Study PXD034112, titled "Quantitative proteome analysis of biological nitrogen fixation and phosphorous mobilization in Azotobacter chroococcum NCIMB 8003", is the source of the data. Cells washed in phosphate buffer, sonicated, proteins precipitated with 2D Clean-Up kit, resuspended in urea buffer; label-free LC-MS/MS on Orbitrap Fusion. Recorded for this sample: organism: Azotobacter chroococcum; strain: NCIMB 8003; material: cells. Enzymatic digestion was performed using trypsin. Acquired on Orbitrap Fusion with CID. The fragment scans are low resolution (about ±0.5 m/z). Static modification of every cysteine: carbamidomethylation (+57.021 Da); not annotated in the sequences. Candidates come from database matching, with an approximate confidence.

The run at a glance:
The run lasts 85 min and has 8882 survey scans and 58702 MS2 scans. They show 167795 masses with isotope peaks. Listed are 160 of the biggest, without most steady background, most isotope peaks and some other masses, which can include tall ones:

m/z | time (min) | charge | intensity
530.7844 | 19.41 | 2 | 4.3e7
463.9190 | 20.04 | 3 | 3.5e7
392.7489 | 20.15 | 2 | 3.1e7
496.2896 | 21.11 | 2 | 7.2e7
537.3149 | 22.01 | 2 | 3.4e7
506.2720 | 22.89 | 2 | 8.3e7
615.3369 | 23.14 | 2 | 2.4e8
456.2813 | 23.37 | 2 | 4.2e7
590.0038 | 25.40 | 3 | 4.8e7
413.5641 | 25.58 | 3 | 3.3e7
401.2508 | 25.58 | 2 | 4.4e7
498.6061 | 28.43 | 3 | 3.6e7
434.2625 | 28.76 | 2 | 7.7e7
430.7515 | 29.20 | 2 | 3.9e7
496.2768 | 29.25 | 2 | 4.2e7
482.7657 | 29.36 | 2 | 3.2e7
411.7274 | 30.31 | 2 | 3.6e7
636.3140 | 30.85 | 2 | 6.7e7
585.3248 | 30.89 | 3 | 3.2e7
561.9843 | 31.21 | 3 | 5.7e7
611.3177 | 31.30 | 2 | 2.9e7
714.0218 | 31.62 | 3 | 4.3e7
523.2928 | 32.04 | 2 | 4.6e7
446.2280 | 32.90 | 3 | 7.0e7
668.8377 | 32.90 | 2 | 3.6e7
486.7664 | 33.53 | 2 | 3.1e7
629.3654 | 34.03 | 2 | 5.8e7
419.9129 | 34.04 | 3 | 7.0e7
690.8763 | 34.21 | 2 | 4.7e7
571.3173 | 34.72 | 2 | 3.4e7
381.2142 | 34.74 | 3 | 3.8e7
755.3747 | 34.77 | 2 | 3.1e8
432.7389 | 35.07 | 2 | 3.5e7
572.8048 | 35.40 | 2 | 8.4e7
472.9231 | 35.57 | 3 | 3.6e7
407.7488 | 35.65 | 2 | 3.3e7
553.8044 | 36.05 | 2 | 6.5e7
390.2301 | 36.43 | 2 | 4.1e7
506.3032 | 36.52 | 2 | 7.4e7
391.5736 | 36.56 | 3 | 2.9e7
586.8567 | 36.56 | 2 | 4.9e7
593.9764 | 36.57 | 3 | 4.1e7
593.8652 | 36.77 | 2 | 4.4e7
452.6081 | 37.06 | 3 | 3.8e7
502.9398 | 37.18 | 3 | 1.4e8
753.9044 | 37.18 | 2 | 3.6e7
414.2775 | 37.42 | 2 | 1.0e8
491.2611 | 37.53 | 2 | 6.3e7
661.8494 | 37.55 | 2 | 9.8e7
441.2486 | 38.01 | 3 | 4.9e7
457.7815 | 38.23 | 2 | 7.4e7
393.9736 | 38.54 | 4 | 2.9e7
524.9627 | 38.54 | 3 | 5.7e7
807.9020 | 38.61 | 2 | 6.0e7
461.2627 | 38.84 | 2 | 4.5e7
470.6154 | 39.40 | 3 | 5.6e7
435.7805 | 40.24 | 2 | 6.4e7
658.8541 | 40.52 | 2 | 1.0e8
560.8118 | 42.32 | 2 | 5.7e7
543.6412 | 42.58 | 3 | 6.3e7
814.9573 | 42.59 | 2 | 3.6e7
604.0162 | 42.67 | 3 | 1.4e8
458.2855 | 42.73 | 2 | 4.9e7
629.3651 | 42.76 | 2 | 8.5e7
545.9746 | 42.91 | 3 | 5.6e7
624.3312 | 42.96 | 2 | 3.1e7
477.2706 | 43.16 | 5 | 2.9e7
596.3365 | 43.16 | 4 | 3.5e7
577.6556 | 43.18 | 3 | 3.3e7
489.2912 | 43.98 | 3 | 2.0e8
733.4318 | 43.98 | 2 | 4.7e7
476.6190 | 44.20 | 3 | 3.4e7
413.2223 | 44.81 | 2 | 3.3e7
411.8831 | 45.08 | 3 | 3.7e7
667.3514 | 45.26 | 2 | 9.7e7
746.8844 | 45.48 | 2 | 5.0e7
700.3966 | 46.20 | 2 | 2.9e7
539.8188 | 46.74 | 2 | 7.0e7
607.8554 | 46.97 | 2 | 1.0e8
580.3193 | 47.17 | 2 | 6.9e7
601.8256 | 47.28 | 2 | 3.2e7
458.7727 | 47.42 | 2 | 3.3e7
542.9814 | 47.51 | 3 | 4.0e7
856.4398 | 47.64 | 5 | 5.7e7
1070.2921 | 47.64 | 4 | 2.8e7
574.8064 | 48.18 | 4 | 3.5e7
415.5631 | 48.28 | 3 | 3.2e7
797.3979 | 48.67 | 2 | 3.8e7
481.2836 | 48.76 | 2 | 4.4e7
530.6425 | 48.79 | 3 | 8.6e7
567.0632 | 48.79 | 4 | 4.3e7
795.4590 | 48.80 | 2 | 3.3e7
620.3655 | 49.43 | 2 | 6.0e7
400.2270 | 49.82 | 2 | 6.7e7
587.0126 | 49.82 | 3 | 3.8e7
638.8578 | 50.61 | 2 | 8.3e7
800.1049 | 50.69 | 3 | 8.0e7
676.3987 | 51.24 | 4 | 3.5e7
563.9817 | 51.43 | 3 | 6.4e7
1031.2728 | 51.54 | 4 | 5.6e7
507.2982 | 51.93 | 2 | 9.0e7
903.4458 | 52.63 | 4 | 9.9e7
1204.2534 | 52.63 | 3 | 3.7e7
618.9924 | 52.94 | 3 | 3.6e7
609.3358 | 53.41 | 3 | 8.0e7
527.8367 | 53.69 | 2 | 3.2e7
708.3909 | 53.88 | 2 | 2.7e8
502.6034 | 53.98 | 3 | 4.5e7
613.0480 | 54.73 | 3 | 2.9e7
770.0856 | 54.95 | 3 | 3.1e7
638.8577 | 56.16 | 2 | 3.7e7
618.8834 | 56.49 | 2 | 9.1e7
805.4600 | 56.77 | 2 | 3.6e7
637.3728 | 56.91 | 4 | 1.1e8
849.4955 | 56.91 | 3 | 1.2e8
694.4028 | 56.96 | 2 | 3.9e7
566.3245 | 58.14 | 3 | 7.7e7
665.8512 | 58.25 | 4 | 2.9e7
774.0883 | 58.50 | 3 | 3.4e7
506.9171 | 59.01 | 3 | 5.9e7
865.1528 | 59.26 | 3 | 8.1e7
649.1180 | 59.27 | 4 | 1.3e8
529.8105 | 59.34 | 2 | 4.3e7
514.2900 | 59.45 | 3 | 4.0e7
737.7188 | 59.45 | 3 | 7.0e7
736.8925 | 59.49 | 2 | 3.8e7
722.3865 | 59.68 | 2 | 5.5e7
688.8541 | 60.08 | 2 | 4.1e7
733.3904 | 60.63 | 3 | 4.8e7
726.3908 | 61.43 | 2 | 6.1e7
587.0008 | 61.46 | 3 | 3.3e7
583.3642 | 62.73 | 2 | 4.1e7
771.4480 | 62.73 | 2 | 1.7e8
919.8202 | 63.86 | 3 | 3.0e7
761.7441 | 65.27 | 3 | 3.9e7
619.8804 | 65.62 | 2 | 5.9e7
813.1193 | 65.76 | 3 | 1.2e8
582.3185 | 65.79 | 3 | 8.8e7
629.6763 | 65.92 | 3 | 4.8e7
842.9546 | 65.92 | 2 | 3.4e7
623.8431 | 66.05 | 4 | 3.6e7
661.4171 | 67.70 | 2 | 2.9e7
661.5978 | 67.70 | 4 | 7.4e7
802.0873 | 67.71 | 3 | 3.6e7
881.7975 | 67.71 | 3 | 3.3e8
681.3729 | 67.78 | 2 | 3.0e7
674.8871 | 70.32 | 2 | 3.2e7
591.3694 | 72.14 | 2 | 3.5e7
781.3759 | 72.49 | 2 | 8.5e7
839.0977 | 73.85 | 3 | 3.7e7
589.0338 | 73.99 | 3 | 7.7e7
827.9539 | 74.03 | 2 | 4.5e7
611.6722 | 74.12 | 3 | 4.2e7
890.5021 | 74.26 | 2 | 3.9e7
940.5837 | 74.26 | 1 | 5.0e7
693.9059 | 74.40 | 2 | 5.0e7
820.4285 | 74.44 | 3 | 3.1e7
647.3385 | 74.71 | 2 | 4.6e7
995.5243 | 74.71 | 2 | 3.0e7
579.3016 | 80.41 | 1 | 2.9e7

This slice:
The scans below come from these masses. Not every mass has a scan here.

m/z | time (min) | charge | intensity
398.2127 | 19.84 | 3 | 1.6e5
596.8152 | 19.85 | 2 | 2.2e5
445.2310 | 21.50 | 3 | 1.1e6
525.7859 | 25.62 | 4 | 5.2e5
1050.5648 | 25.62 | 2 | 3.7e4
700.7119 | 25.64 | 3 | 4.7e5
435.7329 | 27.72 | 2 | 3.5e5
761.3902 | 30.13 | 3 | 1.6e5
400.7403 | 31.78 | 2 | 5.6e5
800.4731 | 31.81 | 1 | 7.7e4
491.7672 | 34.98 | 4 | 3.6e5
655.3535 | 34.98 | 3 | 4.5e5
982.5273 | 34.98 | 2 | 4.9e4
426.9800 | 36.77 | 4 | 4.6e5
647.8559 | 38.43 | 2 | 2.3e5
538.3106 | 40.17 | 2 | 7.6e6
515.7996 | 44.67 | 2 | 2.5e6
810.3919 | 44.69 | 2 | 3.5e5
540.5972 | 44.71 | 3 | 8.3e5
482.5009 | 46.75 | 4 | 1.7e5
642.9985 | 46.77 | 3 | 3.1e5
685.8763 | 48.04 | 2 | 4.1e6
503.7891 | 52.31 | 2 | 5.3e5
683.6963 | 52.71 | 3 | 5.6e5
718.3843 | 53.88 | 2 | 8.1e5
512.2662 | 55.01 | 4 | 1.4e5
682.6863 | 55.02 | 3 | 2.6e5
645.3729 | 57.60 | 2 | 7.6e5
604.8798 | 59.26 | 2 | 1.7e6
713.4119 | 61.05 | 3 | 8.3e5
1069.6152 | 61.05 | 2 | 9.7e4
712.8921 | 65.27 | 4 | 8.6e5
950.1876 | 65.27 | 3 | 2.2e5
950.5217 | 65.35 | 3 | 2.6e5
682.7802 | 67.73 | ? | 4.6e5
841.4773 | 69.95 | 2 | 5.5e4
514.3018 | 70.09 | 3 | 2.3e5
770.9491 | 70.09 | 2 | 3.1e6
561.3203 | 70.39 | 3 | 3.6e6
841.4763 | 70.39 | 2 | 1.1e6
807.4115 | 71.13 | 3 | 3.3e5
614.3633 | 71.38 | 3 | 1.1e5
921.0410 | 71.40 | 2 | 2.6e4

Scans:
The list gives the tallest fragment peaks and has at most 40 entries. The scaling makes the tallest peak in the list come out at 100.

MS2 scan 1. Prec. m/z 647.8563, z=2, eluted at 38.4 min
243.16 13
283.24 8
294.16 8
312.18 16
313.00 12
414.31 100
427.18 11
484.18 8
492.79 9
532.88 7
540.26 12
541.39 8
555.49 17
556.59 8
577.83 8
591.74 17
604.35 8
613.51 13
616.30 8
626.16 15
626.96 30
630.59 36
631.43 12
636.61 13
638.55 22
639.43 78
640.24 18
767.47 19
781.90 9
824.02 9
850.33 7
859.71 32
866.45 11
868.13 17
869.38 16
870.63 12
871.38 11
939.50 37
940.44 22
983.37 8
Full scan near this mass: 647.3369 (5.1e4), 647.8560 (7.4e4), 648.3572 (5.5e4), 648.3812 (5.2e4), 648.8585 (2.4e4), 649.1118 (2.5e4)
Peptide call: NAGIATQVLDHR
Confidence: confident
Ions assigned:
m/z 243.16: b3
m/z 294.16: y2-H2O
m/z 312.18: y2
m/z 427.18: y3 or b5
m/z 540.26: y4
m/z 555.49: y10 2+
m/z 767.47: y6
m/z 939.50: y8
m/z 940.44: y8 13C
m/z 983.37: b10

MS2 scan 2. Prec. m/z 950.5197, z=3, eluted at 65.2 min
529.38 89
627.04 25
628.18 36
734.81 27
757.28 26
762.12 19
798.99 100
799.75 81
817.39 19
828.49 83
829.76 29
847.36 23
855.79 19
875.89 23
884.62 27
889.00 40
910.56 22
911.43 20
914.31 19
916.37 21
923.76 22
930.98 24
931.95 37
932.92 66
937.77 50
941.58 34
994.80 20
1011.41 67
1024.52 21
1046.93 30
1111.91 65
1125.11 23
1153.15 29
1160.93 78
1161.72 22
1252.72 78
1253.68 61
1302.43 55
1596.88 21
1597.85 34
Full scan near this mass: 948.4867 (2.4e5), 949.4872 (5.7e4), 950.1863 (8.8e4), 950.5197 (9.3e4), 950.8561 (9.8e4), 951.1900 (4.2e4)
Peptide call: VIAGGRPHALGGSFFEPTILAEVPADAR at M+1
Confidence: probable
Ions assigned:
m/z 529.38: y5
m/z 627.04: y12 2+
m/z 734.81: b15 2+
m/z 757.28: y7
m/z 798.99: b16 2+
m/z 828.49: y8
m/z 847.36: b17 2+
m/z 855.79: y25 3+
m/z 889.00: b18-H2O 2+
m/z 910.56: y17 2+
m/z 941.58: y9
m/z 1011.41: b20 2+
m/z 1046.93: b21 2+
m/z 1160.93: b23 2+
m/z 1252.72: y12
m/z 1253.68: y12 13C
m/z 1302.43: b26 2+
m/z 1596.88: b16

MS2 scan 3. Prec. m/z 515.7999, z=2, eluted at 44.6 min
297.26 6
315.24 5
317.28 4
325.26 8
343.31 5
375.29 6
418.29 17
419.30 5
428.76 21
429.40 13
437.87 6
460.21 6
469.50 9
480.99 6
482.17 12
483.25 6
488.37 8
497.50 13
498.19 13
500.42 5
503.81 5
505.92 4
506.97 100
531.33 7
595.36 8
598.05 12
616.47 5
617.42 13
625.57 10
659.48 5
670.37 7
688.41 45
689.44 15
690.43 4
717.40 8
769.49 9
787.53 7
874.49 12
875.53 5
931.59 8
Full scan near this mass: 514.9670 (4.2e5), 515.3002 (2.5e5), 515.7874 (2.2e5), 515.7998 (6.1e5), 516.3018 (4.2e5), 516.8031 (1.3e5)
Peptide call: VGSVAELVEK
Confidence: confident
Ions assigned:
m/z 315.24: a4
m/z 325.26: b4-H2O
m/z 343.31: b4
m/z 375.29: y3
m/z 428.76: y8-H2O 2+
m/z 437.87: y8 2+
m/z 488.37: y4
m/z 506.97: precursor-H2O 2+
m/z 617.42: y5
m/z 670.37: y6-H2O
m/z 688.41: y6
m/z 689.44: y6 13C
m/z 769.49: y7-H2O
m/z 787.53: y7
m/z 874.49: y8
m/z 875.53: y8 13C
m/z 931.59: y9

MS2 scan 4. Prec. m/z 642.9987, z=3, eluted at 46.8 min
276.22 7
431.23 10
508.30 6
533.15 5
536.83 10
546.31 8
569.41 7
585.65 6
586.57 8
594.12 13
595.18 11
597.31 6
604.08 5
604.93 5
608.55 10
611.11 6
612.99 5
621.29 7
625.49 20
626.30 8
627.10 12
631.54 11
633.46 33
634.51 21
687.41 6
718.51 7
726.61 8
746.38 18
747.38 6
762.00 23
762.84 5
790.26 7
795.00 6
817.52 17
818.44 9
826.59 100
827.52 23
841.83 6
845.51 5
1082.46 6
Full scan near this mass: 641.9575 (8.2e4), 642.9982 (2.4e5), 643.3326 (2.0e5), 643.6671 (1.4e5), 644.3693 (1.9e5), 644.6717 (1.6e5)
Peptide call: FKEANEAYEVLSDAGKR
Confidence: confident
Ions assigned:
m/z 276.22: b2
m/z 431.23: y4
m/z 546.31: y5
m/z 569.41: y10 2+
m/z 594.12: y16 3+
m/z 633.46: y6
m/z 726.61: y13 2+
m/z 746.38: y7
m/z 747.38: y7 13C
m/z 762.00: y14 2+
m/z 790.26: b7
m/z 817.52: y15-H2O 2+
m/z 826.59: y15 2+
m/z 845.51: y8
m/z 1082.46: b9

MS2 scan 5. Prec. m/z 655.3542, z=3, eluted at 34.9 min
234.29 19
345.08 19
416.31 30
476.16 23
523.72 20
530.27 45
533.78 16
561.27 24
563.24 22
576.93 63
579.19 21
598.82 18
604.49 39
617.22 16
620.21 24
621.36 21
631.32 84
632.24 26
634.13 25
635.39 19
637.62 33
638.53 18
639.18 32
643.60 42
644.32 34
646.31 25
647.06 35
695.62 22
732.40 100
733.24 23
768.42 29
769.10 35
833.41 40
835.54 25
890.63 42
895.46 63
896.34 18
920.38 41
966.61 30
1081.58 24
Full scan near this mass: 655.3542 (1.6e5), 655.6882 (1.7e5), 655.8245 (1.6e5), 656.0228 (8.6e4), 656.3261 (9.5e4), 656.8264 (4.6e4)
Peptide call: LAEDKRFALSTTTNGSPR
Confidence: confident
Ions assigned:
m/z 416.31: y4
m/z 530.27: y5
m/z 617.22: b11 2+ or y12-H2O 2+
m/z 631.32: y6
m/z 632.24: y6 13C
m/z 695.62: y13-H2O 2+
m/z 732.40: y7
m/z 733.24: y7 13C
m/z 768.42: y14 2+
m/z 833.41: y8
m/z 890.63: y16 2+
m/z 895.46: b17 2+
m/z 920.38: y9

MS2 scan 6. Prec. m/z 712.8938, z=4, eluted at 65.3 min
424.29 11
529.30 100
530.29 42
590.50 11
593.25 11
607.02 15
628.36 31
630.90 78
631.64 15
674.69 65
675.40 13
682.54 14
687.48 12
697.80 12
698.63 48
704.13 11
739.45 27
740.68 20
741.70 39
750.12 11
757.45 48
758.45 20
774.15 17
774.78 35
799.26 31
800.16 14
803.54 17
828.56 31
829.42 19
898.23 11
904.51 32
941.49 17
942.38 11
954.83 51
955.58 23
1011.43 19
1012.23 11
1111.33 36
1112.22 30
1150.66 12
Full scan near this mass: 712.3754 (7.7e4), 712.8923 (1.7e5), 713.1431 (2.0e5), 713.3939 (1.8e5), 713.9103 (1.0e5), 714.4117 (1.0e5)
Peptide call: VIAGGRPHALGGSFFEPTILAEVPADAR
Confidence: probable
Ions assigned:
m/z 529.30: y5
m/z 530.29: y5 13C
m/z 628.36: y6
m/z 674.69: b20 3+
m/z 739.45: y7-H2O
m/z 757.45: y7
m/z 758.45: y7 13C
m/z 774.15: b23 3+
m/z 799.26: b16 2+
m/z 828.56: y8
m/z 829.42: y8 13C
m/z 898.23: b18 2+
m/z 941.49: y9
m/z 942.38: y9 13C
m/z 954.83: b19 2+
m/z 1111.33: b22 2+

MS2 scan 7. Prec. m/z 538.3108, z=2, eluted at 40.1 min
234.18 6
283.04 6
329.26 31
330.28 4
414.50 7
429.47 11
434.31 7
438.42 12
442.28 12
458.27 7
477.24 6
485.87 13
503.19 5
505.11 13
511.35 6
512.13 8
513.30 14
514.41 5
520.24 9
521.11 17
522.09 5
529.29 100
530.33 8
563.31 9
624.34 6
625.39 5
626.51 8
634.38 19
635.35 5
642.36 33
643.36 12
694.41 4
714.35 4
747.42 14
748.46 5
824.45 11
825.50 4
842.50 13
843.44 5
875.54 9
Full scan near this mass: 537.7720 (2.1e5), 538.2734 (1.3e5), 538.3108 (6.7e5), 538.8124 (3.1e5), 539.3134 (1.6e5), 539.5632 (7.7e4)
Peptide call: LSQLAESLKS
Confidence: confident
Ions assigned:
m/z 234.18: y2
m/z 329.26: b3
m/z 429.47: y8-H2O 2+
m/z 434.31: y4
m/z 438.42: y8 2+
m/z 442.28: b4
m/z 485.87: b9 2+
m/z 513.30: b5
m/z 514.41: b5 13C
m/z 529.29: precursor-H2O 2+
m/z 563.31: y5
m/z 624.34: b6-H2O
m/z 634.38: y6
m/z 635.35: y6 13C
m/z 642.36: b6
m/z 643.36: b6 13C
m/z 747.42: y7
m/z 748.46: y7 13C
m/z 824.45: b8-H2O
m/z 842.50: b8
m/z 843.44: b8 13C
m/z 875.54: y8

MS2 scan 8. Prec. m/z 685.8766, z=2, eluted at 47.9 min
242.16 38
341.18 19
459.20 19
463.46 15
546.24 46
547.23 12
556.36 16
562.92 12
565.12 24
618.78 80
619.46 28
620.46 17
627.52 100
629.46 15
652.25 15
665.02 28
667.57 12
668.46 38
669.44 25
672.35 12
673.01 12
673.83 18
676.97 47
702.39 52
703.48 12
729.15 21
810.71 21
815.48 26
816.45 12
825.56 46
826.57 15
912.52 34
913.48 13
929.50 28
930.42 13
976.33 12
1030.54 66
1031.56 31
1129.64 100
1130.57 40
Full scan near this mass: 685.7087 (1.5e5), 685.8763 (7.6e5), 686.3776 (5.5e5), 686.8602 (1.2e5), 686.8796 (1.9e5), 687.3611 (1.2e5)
Peptide call: IQVTNLRSPDEV
Confidence: confident
Ions assigned:
m/z 242.16: b2
m/z 341.18: b3
m/z 459.20: y4
m/z 546.24: y5
m/z 547.23: y5 13C
m/z 556.36: b5
m/z 562.92: b10 2+
m/z 627.52: b11 2+
m/z 629.46: y11 2+
m/z 669.44: b6
m/z 676.97: precursor-H2O 2+
m/z 702.39: y6
m/z 703.48: y6 13C
m/z 815.48: y7
m/z 816.45: y7 13C
m/z 825.56: b7
m/z 826.57: b7 13C
m/z 912.52: b8
m/z 913.48: b8 13C
m/z 929.50: y8
m/z 930.42: y8 13C
m/z 1030.54: y9
m/z 1031.56: y9 13C
m/z 1129.64: y10
m/z 1130.57: y10 13C

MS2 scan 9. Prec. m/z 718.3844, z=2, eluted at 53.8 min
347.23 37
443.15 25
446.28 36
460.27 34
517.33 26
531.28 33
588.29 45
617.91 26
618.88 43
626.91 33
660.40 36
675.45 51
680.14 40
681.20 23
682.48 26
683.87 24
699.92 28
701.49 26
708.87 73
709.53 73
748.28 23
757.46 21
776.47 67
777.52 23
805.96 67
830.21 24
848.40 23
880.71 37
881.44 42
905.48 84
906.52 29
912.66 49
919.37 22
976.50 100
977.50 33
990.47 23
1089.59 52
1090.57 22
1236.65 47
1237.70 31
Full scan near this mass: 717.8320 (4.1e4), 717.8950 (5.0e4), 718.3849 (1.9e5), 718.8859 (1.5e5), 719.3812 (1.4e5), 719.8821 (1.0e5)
Peptide call: AQFLAETSAADLAK
Confidence: confident
Ions assigned:
m/z 347.23: b3
m/z 443.15: b4-NH3
m/z 446.28: y4
m/z 460.27: b4
m/z 517.33: y5
m/z 531.28: b5
m/z 588.29: y6
m/z 618.88: y12 2+
m/z 660.40: b6
m/z 675.45: y7
m/z 709.53: precursor-H2O 2+
m/z 776.47: y8
m/z 777.52: y8 13C
m/z 848.40: b8
m/z 905.48: y9
m/z 906.52: y9 13C
m/z 919.37: b9
m/z 976.50: y10
m/z 977.50: y10 13C
m/z 990.47: b10
m/z 1089.59: y11
m/z 1090.57: y11 13C
m/z 1236.65: y12
m/z 1237.70: y12 13C

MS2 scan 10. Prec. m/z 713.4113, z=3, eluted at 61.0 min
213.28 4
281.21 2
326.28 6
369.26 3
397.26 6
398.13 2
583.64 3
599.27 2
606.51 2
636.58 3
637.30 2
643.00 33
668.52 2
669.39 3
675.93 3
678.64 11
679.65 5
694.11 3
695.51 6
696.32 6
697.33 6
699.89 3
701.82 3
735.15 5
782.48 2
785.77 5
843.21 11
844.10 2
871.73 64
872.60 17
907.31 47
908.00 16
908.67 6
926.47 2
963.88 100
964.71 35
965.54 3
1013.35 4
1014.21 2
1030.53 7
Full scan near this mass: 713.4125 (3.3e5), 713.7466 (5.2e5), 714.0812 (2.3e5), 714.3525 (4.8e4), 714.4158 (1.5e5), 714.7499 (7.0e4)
Peptide call: IVIAGDTLANEQIQVLRER
Confidence: confident
Ions assigned:
m/z 213.28: b2
m/z 326.28: b3
m/z 397.26: b4
m/z 398.13: b4 13C
m/z 643.00: y10 2+ or y17 3+
m/z 678.64: y11 2+
m/z 735.15: y12 2+
m/z 782.48: y6-H2O
m/z 843.21: y14 2+
m/z 871.73: y15 2+
m/z 907.31: y16 2+
m/z 963.88: y17 2+
m/z 1013.35: y18 2+

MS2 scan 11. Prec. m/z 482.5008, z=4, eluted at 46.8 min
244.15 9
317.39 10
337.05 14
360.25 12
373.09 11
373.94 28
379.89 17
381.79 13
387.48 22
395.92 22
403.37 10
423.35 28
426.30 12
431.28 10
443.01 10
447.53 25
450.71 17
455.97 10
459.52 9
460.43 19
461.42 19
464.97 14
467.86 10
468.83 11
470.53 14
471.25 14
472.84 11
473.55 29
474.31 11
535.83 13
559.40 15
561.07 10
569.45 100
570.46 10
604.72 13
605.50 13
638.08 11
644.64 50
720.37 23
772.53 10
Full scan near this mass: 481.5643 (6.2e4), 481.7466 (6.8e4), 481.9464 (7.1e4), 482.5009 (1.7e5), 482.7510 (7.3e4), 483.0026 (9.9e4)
Peptide call: FKEANEAYEVLSDAGKR
Confidence: probable
Ions assigned:
m/z 317.39: y6 2+
m/z 360.25: y3
m/z 395.92: b7 2+
m/z 423.35: y8 2+
m/z 431.28: y4
m/z 569.45: y10 2+
m/z 604.72: y11 2+

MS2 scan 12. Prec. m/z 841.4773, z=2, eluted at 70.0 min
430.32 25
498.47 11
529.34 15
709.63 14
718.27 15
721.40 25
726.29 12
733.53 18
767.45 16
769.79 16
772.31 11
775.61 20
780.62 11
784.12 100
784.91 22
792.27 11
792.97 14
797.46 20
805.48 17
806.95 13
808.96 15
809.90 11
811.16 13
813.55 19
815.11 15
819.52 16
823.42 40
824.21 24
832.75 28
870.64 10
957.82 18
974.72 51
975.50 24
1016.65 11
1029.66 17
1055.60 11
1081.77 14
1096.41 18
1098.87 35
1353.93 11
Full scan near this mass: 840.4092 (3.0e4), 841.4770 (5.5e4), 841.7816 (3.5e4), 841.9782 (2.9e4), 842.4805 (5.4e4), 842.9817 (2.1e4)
Peptide call: DGRLSGPELVEQLIR
Confidence: probable
Ions assigned:
m/z 529.34: y4 or b5
m/z 784.12: y14 2+
m/z 832.75: precursor-H2O 2+
m/z 870.64: y7
m/z 1096.41: y9
m/z 1353.93: y12

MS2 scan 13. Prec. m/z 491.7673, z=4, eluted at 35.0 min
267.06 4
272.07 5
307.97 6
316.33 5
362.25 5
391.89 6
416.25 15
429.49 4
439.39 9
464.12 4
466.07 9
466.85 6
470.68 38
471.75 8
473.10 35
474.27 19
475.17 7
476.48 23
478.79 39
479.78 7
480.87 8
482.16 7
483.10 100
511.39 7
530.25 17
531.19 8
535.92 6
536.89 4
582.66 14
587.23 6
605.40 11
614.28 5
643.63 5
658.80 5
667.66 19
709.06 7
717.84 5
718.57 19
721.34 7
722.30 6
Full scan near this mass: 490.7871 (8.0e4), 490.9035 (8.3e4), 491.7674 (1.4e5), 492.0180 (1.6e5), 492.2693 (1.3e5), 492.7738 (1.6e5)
Peptide call: LAEDKRFALSTTTNGSPR
Confidence: probable
Ions assigned:
m/z 272.07: y2
m/z 416.25: y4
m/z 530.25: y5
m/z 531.19: y5 13C
m/z 667.66: b12 2+
m/z 717.84: b13 2+

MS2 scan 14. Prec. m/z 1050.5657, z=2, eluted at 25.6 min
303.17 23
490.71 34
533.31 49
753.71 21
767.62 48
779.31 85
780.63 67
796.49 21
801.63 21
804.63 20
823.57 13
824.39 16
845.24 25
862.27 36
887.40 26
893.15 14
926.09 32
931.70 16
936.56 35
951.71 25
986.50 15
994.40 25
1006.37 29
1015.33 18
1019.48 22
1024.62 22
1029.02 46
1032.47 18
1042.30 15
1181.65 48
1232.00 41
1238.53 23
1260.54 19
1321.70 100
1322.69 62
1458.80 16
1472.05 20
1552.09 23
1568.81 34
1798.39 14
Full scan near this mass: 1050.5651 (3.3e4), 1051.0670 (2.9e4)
Peptide call: SLRPLPDKHHGLTDTEQR
Confidence: probable
Ions assigned:
m/z 303.17: y2
m/z 533.31: y4
m/z 767.62: y13 2+
m/z 779.31: b7
m/z 824.39: y14 2+
m/z 862.27: y7
m/z 1042.30: precursor-NH3 2+
m/z 1181.65: b10
m/z 1238.53: b11
m/z 1321.70: y11
m/z 1322.69: y11 13C

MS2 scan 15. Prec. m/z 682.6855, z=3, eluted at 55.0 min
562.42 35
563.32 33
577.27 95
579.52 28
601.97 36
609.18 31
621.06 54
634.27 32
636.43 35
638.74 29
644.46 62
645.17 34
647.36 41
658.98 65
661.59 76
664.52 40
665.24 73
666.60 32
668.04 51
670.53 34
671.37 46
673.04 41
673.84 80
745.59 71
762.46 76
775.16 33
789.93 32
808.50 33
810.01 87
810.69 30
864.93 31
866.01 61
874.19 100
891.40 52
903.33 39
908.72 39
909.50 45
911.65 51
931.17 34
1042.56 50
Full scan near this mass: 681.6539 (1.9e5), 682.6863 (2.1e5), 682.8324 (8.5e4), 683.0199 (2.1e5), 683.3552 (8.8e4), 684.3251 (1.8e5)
Peptide call: DALQEKVEEIEAEQMRK
Confidence: probable
Ions assigned:
m/z 562.42: y4
m/z 638.74: y16-H2O 3+ or y16-NH3 3+
m/z 745.59: y12 2+
m/z 762.46: y6
m/z 810.01: y13 2+
m/z 874.19: y14 2+
m/z 891.40: y7
m/z 1042.56: b9

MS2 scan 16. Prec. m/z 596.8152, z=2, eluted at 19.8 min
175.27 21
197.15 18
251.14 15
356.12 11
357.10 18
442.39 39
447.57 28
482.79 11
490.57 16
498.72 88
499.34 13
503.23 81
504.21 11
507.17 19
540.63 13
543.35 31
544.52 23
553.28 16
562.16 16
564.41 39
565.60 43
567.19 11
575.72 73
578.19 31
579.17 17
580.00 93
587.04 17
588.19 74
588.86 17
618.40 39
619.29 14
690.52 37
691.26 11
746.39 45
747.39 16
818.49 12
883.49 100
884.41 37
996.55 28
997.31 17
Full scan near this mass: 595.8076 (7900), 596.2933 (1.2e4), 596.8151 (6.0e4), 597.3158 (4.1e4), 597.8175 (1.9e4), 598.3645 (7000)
Peptide call: PVIHQDAQER
Confidence: confident
Ions assigned:
m/z 175.27: y1
m/z 197.15: b2
m/z 442.39: y7 2+
m/z 447.57: b4
m/z 498.72: y8 2+
m/z 503.23: y4
m/z 504.21: y4 13C
m/z 588.19: precursor-H2O 2+
m/z 618.40: y5
m/z 619.29: y5 13C
m/z 690.52: b6
m/z 746.39: y6
m/z 747.39: y6 13C
m/z 883.49: y7
m/z 884.41: y7 13C
m/z 996.55: y8

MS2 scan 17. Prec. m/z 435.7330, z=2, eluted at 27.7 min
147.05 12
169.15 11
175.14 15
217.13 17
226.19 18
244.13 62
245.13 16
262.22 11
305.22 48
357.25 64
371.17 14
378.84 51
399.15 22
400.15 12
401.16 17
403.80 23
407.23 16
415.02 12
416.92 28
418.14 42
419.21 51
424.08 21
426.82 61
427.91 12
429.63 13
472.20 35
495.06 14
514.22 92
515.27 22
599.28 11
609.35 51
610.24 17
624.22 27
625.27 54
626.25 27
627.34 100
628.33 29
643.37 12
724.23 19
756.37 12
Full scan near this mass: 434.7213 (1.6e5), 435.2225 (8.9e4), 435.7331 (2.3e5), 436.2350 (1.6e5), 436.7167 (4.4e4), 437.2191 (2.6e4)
Peptide call: GGFHDLPK
Confidence: confident
Ions assigned:
m/z 147.05: y1
m/z 226.19: y2-H2O
m/z 244.13: y2
m/z 262.22: b3
m/z 305.22: y5 2+
m/z 357.25: y3
m/z 371.17: a4
m/z 378.84: y6 2+
m/z 399.15: b4
m/z 407.23: y7 2+
m/z 426.82: precursor-H2O 2+
m/z 472.20: y4
m/z 514.22: b5
m/z 515.27: b5 13C
m/z 599.28: a6
m/z 609.35: y5
m/z 610.24: y5 13C
m/z 627.34: b6
m/z 628.33: b6 13C
m/z 724.23: b7
m/z 756.37: y6

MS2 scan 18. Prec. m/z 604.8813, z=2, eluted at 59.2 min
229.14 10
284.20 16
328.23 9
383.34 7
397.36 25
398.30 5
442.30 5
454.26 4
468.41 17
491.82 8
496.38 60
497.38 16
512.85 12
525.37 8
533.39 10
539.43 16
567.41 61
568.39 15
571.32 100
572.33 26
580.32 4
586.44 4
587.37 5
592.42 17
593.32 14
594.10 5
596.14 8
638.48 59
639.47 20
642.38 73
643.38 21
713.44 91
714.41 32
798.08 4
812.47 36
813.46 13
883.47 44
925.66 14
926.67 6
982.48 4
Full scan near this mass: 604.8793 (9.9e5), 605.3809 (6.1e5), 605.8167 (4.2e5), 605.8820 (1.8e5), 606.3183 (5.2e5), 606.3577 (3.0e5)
Peptide call: ALVLVAAPEGIR
Confidence: confident
Ions assigned:
m/z 284.20: b3
m/z 328.23: y3-NH3
m/z 397.36: b4
m/z 398.30: b4 13C
m/z 454.26: y9-H2O 2+
m/z 468.41: a5
m/z 496.38: b5
m/z 497.38: b5 13C
m/z 512.85: y10 2+
m/z 539.43: a6
m/z 567.41: b6
m/z 568.39: b6 13C
m/z 571.32: y5
m/z 572.33: y5 13C
m/z 596.14: precursor-H2O 2+
m/z 638.48: b7
m/z 639.47: b7 13C
m/z 642.38: y6
m/z 643.38: y6 13C
m/z 713.44: y7
m/z 714.41: y7 13C
m/z 812.47: y8
m/z 813.46: y8 13C
m/z 925.66: y9
m/z 926.67: y9 13C

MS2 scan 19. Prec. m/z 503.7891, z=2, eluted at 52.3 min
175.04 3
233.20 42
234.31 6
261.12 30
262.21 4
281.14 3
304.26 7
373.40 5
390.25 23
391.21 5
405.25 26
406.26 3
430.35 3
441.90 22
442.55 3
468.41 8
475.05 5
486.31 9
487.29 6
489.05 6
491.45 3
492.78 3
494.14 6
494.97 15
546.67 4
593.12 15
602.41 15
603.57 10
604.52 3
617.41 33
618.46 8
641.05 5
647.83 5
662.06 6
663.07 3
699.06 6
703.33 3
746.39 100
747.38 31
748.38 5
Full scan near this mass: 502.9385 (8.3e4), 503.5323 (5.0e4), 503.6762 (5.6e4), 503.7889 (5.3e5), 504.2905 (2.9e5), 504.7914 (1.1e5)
Peptide call: FIELVTER
Confidence: confident
Ions assigned:
m/z 175.04: y1
m/z 233.20: a2
m/z 261.12: b2
m/z 304.26: y2
m/z 390.25: b3
m/z 391.21: b3 13C
m/z 405.25: y3
m/z 406.26: y3 13C
m/z 430.35: y7 2+
m/z 486.31: y4-H2O
m/z 494.97: precursor-H2O 2+
m/z 602.41: b5
m/z 617.41: y5
m/z 618.46: y5 13C
m/z 703.33: b6
m/z 746.39: y6
m/z 747.38: y6 13C

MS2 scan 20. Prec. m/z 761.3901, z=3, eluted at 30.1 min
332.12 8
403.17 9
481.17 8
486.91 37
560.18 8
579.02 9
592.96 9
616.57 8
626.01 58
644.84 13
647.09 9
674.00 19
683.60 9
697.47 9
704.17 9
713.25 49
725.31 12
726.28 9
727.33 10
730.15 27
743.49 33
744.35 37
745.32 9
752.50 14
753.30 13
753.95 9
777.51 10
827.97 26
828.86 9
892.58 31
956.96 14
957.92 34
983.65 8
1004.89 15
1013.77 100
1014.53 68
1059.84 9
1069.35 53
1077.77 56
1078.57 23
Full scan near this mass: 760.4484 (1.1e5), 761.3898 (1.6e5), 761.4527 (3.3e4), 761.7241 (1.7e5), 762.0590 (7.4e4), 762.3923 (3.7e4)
Peptide call: no confident match

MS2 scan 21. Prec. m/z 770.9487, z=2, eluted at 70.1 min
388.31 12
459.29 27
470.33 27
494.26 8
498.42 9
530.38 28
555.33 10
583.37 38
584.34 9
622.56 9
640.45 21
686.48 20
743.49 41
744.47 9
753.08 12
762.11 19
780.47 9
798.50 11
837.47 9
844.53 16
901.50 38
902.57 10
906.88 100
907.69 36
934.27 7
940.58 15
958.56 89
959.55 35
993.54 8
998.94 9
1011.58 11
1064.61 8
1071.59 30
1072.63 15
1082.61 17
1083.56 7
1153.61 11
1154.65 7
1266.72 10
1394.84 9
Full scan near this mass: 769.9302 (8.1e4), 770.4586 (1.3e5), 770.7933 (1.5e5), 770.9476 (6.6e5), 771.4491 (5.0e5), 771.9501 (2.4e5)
Peptide call: GLDALLGGTGGVAALQK
Confidence: confident
Ions assigned:
m/z 388.31: y3
m/z 459.29: y4
m/z 470.33: b5
m/z 530.38: y5
m/z 555.33: a6
m/z 583.37: b6
m/z 584.34: b6 13C
m/z 640.45: b7
m/z 686.48: y7
m/z 743.49: y8
m/z 744.47: y8 13C
m/z 762.11: precursor-H2O 2+
m/z 780.47: b9-H2O
m/z 798.50: b9
m/z 837.47: b10-H2O
m/z 844.53: y9
m/z 901.50: y10
m/z 902.57: y10 13C
m/z 940.58: y11-H2O
m/z 958.56: y11
m/z 959.55: y11 13C
m/z 993.54: b12-H2O
m/z 1011.58: b12
m/z 1064.61: b13-H2O
m/z 1071.59: y12
m/z 1072.63: y12 13C
m/z 1082.61: b13
m/z 1083.56: b13 13C
m/z 1153.61: b14
m/z 1154.65: b14 13C
m/z 1266.72: b15
m/z 1394.84: b16

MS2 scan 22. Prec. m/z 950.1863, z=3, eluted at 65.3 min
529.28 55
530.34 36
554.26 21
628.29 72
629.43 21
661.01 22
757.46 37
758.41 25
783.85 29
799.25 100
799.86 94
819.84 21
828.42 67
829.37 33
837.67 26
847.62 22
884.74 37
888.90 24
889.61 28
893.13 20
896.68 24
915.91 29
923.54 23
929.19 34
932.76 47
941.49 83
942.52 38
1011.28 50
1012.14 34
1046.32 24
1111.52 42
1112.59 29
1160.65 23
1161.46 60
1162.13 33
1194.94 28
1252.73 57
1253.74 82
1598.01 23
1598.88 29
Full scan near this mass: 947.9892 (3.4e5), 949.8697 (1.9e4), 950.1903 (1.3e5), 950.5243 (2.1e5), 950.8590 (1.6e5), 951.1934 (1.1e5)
Same neutral mass as scan 6, at another charge and at about the same time. The peaks in common include scan 6's b16 2+, b22 2+, y5, y6, y7, y8 and y9.
Peptide call: VIAGGRPHALGGSFFEPTILAEVPADAR
Confidence: probable
Ions assigned:
m/z 529.28: y5
m/z 554.26: b6
m/z 628.29: y6
m/z 629.43: y6 13C
m/z 661.01: b14 2+
m/z 757.46: y7
m/z 799.25: b16 2+
m/z 828.42: y8
m/z 829.37: y8 13C
m/z 847.62: b17 2+
m/z 888.90: b18-H2O 2+
m/z 923.54: y9-H2O
m/z 941.49: y9
m/z 942.52: y9 13C
m/z 1011.28: b20 2+
m/z 1111.52: b22 2+
m/z 1160.65: b23 2+
m/z 1252.73: y12

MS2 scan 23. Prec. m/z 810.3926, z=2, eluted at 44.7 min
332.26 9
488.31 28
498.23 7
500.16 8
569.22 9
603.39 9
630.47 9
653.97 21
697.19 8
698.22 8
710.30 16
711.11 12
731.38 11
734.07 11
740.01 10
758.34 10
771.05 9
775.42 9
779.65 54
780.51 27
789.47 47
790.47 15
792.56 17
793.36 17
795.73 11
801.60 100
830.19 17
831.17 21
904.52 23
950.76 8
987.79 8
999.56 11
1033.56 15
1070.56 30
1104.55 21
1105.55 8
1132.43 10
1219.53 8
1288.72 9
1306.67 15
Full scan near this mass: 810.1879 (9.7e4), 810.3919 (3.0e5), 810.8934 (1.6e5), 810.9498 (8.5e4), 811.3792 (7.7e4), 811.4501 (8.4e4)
Peptide call: EALSDAEDWDGVKGK
Confidence: confident
Ions assigned:
m/z 332.26: y3
m/z 488.31: y5
m/z 498.23: b5-H2O
m/z 569.22: b6-H2O
m/z 603.39: y6
m/z 653.97: y12 2+
m/z 710.30: y13 2+
m/z 789.47: y7
m/z 790.47: y7 13C
m/z 801.60: precursor-H2O 2+
m/z 904.52: y8
m/z 1033.56: y9
m/z 1104.55: y10
m/z 1105.55: y10 13C
m/z 1132.43: b10
m/z 1219.53: y11
m/z 1306.67: y12

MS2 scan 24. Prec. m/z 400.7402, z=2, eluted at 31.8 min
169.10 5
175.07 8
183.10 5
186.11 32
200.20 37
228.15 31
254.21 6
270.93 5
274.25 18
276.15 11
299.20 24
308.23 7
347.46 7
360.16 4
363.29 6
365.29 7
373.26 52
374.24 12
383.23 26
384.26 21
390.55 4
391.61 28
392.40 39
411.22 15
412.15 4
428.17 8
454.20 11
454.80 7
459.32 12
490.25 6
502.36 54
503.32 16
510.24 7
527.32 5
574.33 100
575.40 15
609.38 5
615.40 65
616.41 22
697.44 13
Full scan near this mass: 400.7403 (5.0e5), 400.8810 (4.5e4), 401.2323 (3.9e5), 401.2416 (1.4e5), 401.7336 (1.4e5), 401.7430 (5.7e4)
Peptide call: ANLEVVR
Confidence: probable
Ions assigned:
m/z 169.10: b2-NH3
m/z 175.07: y1
m/z 186.11: b2
m/z 274.25: y2
m/z 299.20: b3
m/z 308.23: y5 2+
m/z 365.29: y6 2+
m/z 373.26: y3
m/z 374.24: y3 13C
m/z 391.61: precursor-H2O 2+
m/z 411.22: b4-NH3
m/z 412.15: b4-NH3 13C
m/z 428.17: b4
m/z 502.36: y4
m/z 503.32: y4 13C
m/z 510.24: b5-NH3
m/z 527.32: b5
m/z 609.38: b6-NH3
m/z 615.40: y5
m/z 616.41: y5 13C

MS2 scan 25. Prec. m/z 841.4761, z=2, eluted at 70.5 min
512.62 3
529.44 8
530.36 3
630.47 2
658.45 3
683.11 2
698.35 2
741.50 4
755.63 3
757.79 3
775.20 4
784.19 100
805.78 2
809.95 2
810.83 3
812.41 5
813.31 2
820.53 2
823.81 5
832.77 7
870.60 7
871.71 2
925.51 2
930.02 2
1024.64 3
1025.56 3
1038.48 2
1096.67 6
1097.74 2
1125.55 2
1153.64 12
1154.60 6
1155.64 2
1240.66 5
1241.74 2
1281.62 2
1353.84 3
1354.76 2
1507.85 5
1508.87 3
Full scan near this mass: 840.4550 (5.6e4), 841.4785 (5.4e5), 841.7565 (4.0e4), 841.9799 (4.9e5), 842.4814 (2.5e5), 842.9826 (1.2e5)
The same precursor as scan 12. The peaks in common include that scan's y7, y9, y12 and y14 2+.
Peptide call: DGRLSGPELVEQLIR
Confidence: confident
Ions assigned:
m/z 529.44: y4
m/z 530.36: y4 13C
m/z 658.45: y5
m/z 755.63: y13 2+
m/z 784.19: y14 2+
m/z 812.41: b8
m/z 813.31: b8 13C
m/z 870.60: y7
m/z 871.71: y7 13C
m/z 925.51: b9
m/z 1024.64: b10
m/z 1096.67: y9
m/z 1097.74: y9 13C
m/z 1153.64: b11 or y10
m/z 1240.66: y11
m/z 1241.74: y11 13C
m/z 1281.62: b12
m/z 1353.84: y12
m/z 1354.76: y12 13C
m/z 1507.85: b14
m/z 1508.87: b14 13C

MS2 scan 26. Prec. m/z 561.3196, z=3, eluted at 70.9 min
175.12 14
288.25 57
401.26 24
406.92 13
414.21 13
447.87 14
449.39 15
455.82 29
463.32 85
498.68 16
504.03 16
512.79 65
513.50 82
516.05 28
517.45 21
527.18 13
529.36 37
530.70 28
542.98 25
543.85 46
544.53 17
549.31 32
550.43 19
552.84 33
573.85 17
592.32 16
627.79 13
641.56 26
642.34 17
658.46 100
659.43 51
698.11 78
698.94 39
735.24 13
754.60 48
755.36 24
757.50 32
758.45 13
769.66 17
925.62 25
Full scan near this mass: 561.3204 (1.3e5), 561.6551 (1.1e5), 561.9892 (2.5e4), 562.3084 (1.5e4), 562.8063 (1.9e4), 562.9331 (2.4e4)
Peptide call: DGRLSGPELVEQLIR
Confidence: confident
Ions assigned:
m/z 175.12: y1
m/z 288.25: y2
m/z 401.26: y3
m/z 406.92: b8 2+
m/z 463.32: b9 2+
m/z 504.03: b10-H2O 2+ or y13 3+
m/z 512.79: b10 2+
m/z 529.36: y4 or b5
m/z 549.31: y9 2+
m/z 641.56: b12 2+
m/z 658.46: y5
m/z 659.43: y5 13C
m/z 698.11: b13 2+
m/z 754.60: b14 2+
m/z 757.50: y6
m/z 758.45: y6 13C
m/z 925.62: b9

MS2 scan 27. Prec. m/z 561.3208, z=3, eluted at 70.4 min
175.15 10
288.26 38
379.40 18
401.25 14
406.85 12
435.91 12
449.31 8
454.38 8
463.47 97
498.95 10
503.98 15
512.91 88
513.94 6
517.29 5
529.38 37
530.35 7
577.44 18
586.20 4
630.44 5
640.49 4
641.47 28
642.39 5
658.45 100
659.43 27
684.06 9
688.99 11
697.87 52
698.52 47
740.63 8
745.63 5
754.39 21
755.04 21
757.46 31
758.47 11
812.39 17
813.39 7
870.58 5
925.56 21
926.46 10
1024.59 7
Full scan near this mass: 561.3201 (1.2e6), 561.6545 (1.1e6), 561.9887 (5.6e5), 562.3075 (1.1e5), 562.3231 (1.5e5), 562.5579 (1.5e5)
Same neutral mass as scan 25, in a different charge state and at about the same time. Shared peaks include scan 25's b8, b9, b10, y4, y5 and y7.
Peptide call: DGRLSGPELVEQLIR
Confidence: confident
Ions assigned:
m/z 175.15: y1
m/z 288.26: y2
m/z 379.40: y6 2+
m/z 401.25: y3
m/z 406.85: b8 2+
m/z 435.91: y7 2+
m/z 454.38: b9-H2O 2+
m/z 463.47: b9 2+
m/z 503.98: b10-H2O 2+ or y13 3+
m/z 512.91: b10 2+
m/z 529.38: y4
m/z 530.35: y4 13C
m/z 577.44: b11 2+ or y10 2+
m/z 586.20: b6
m/z 640.49: y5-H2O
m/z 641.47: b12 2+
m/z 658.45: y5
m/z 659.43: y5 13C
m/z 688.99: b13-H2O 2+
m/z 697.87: b13 2+
m/z 745.63: b14-H2O 2+
m/z 754.39: b14 2+
m/z 757.46: y6
m/z 758.47: y6 13C
m/z 812.39: b8
m/z 813.39: b8 13C
m/z 870.58: y7
m/z 925.56: b9
m/z 926.46: b9 13C
m/z 1024.59: b10

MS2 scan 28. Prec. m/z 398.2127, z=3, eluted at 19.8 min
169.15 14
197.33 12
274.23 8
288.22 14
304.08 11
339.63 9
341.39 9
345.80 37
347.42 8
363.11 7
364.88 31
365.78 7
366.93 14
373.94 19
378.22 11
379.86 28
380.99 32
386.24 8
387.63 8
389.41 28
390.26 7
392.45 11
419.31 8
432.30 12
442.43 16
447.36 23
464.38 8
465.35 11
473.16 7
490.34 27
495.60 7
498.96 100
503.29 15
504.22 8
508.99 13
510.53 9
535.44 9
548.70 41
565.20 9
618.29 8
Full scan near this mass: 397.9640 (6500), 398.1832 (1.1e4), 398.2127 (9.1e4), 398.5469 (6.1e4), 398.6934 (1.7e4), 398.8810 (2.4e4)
Same neutral mass as scan 16, in a different charge state and at about the same time. Recurring here: that scan's b2, b4, y4, y5, y7 2+ and y8 2+.
Peptide call: PVIHQDAQER
Confidence: confident
Ions assigned:
m/z 169.15: a2
m/z 197.33: b2
m/z 288.22: b5 2+
m/z 304.08: y2
m/z 345.80: b6 2+
m/z 364.88: y6-H2O 2+
m/z 373.94: y6 2+
m/z 380.99: b7 2+
m/z 392.45: precursor-H2O 3+
m/z 419.31: a4
m/z 432.30: y3
m/z 442.43: y7 2+
m/z 447.36: b4
m/z 498.96: y8 2+
m/z 503.29: y4
m/z 548.70: y9 2+
m/z 618.29: y5

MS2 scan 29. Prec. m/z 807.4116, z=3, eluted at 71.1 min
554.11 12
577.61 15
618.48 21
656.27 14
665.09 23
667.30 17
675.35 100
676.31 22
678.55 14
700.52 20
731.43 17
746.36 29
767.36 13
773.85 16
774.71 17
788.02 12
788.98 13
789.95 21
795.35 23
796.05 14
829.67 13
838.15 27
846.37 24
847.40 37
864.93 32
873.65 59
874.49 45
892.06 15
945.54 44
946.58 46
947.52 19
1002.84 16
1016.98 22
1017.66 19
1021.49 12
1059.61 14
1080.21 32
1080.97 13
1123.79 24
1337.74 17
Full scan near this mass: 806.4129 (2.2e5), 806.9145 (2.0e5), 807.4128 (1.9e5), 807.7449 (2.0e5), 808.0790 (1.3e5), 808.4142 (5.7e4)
Peptide call: QSAGDERLDSVVAAFGAAGDQLSR
Confidence: probable
Ions assigned:
m/z 618.48: y5
m/z 665.09: b13 2+
m/z 675.35: y6
m/z 676.31: y6 13C
m/z 700.52: b14 2+
m/z 746.36: y7
m/z 838.15: b17 2+
m/z 873.65: b18 2+
m/z 1021.49: y10
m/z 1059.61: b10
m/z 1080.21: b22 2+
m/z 1123.79: b23 2+

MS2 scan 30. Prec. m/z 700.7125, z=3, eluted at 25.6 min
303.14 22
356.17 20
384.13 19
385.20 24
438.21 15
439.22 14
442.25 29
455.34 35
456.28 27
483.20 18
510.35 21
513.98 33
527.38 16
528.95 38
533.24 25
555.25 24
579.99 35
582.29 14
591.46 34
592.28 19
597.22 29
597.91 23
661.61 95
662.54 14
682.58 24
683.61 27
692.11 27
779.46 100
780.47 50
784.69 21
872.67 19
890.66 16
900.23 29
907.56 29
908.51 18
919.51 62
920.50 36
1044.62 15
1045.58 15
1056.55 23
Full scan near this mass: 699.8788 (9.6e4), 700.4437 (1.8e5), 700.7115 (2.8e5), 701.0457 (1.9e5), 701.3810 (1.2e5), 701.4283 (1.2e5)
Same neutral mass as scan 14, in a different charge state and at about the same time. Shared peaks include that scan's b7, y2 and y4.
Peptide call: SLRPLPDKHHGLTDTEQR
Confidence: probable
Ions assigned:
m/z 303.14: y2
m/z 513.98: b9-H2O 2+
m/z 528.95: y9 2+
m/z 533.24: y4
m/z 582.29: y15 3+ or b10-H2O 2+
m/z 591.46: b10 2+
m/z 597.22: y10 2+
m/z 661.61: y11 2+
m/z 779.46: b7
m/z 780.47: b7 13C
m/z 784.69: b14 2+
m/z 872.67: y15 2+
m/z 907.56: b8
m/z 908.51: b8 13C
m/z 919.51: y8
m/z 920.50: y8 13C
m/z 1044.62: b9
m/z 1056.55: y9

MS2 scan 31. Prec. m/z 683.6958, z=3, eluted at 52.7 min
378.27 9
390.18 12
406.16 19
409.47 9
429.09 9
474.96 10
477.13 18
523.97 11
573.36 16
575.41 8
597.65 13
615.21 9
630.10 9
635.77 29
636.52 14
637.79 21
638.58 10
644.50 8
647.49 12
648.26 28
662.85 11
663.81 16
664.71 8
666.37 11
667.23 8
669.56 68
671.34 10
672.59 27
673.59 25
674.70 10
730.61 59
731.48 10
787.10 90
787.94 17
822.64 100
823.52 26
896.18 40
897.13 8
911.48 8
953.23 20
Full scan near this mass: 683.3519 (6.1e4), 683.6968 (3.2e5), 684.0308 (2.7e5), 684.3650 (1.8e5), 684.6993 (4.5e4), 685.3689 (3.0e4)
Peptide call: (ac)-TDFALNAEVRSDLGKGASR
Confidence: confident
Ions assigned:
m/z 390.18: y4
m/z 406.16: b3
m/z 477.13: b4
m/z 523.97: y10 2+
m/z 575.41: y6
m/z 637.79: y12 2+
m/z 671.34: y7-NH3
m/z 730.61: y14 2+
m/z 787.10: y15 2+
m/z 822.64: y16 2+
m/z 896.18: y17 2+

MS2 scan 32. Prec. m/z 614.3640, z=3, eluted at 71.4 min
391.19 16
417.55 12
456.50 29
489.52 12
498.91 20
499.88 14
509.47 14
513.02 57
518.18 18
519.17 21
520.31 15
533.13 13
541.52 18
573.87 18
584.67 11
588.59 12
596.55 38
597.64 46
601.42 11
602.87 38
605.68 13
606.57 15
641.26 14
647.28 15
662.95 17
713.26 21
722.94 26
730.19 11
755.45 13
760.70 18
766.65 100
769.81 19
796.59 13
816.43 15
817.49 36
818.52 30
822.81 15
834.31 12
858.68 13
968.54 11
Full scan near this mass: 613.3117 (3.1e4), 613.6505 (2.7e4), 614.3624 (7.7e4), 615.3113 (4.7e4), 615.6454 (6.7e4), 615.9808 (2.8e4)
Peptide call: TLRQGLELLGLETLER
Confidence: probable
Ions assigned:
m/z 456.50: b8 2+
m/z 513.02: b9 2+
m/z 518.18: y4
m/z 541.52: b10 2+
m/z 597.64: b11 2+
m/z 647.28: y5
m/z 713.26: b13 2+
m/z 817.49: y7
m/z 834.31: b15 2+

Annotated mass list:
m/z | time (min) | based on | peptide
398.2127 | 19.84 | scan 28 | PVIHQDAQER
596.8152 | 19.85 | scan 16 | PVIHQDAQER
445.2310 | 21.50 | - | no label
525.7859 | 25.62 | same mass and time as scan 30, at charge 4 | SLRPLPDKHHGLTDTEQR
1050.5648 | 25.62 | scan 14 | SLRPLPDKHHGLTDTEQR
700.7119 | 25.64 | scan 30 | SLRPLPDKHHGLTDTEQR
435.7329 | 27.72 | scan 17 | GGFHDLPK
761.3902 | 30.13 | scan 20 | no label
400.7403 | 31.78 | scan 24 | ANLEVVR
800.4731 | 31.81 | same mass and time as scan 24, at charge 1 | ANLEVVR
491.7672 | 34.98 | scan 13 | LAEDKRFALSTTTNGSPR
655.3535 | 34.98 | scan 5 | LAEDKRFALSTTTNGSPR
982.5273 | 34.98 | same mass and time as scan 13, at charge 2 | LAEDKRFALSTTTNGSPR
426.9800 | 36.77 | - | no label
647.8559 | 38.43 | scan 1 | NAGIATQVLDHR
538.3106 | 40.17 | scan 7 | LSQLAESLKS
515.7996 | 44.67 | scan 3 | VGSVAELVEK
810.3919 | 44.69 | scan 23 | EALSDAEDWDGVKGK
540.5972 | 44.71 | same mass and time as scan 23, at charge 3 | EALSDAEDWDGVKGK
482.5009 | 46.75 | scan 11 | FKEANEAYEVLSDAGKR
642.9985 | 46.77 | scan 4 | FKEANEAYEVLSDAGKR
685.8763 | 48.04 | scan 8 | IQVTNLRSPDEV
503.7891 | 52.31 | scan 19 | FIELVTER
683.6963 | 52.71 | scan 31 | (ac)-TDFALNAEVRSDLGKGASR
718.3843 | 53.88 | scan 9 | AQFLAETSAADLAK
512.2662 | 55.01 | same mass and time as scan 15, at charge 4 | DALQEKVEEIEAEQMRK
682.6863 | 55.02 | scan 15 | DALQEKVEEIEAEQMRK
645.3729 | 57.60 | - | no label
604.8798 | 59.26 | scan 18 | ALVLVAAPEGIR
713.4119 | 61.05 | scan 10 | IVIAGDTLANEQIQVLRER
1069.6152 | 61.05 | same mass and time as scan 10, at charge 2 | IVIAGDTLANEQIQVLRER
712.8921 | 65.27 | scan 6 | VIAGGRPHALGGSFFEPTILAEVPADAR
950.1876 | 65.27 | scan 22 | VIAGGRPHALGGSFFEPTILAEVPADAR
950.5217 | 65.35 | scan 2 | VIAGGRPHALGGSFFEPTILAEVPADAR at M+1
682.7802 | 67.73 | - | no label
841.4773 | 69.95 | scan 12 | DGRLSGPELVEQLIR
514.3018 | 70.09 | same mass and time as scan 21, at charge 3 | GLDALLGGTGGVAALQK
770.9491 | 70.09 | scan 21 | GLDALLGGTGGVAALQK
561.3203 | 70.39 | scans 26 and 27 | DGRLSGPELVEQLIR
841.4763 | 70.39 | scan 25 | DGRLSGPELVEQLIR
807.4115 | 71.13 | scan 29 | QSAGDERLDSVVAAFGAAGDQLSR
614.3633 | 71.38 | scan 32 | TLRQGLELLGLETLER
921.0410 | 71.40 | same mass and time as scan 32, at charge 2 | TLRQGLELLGLETLER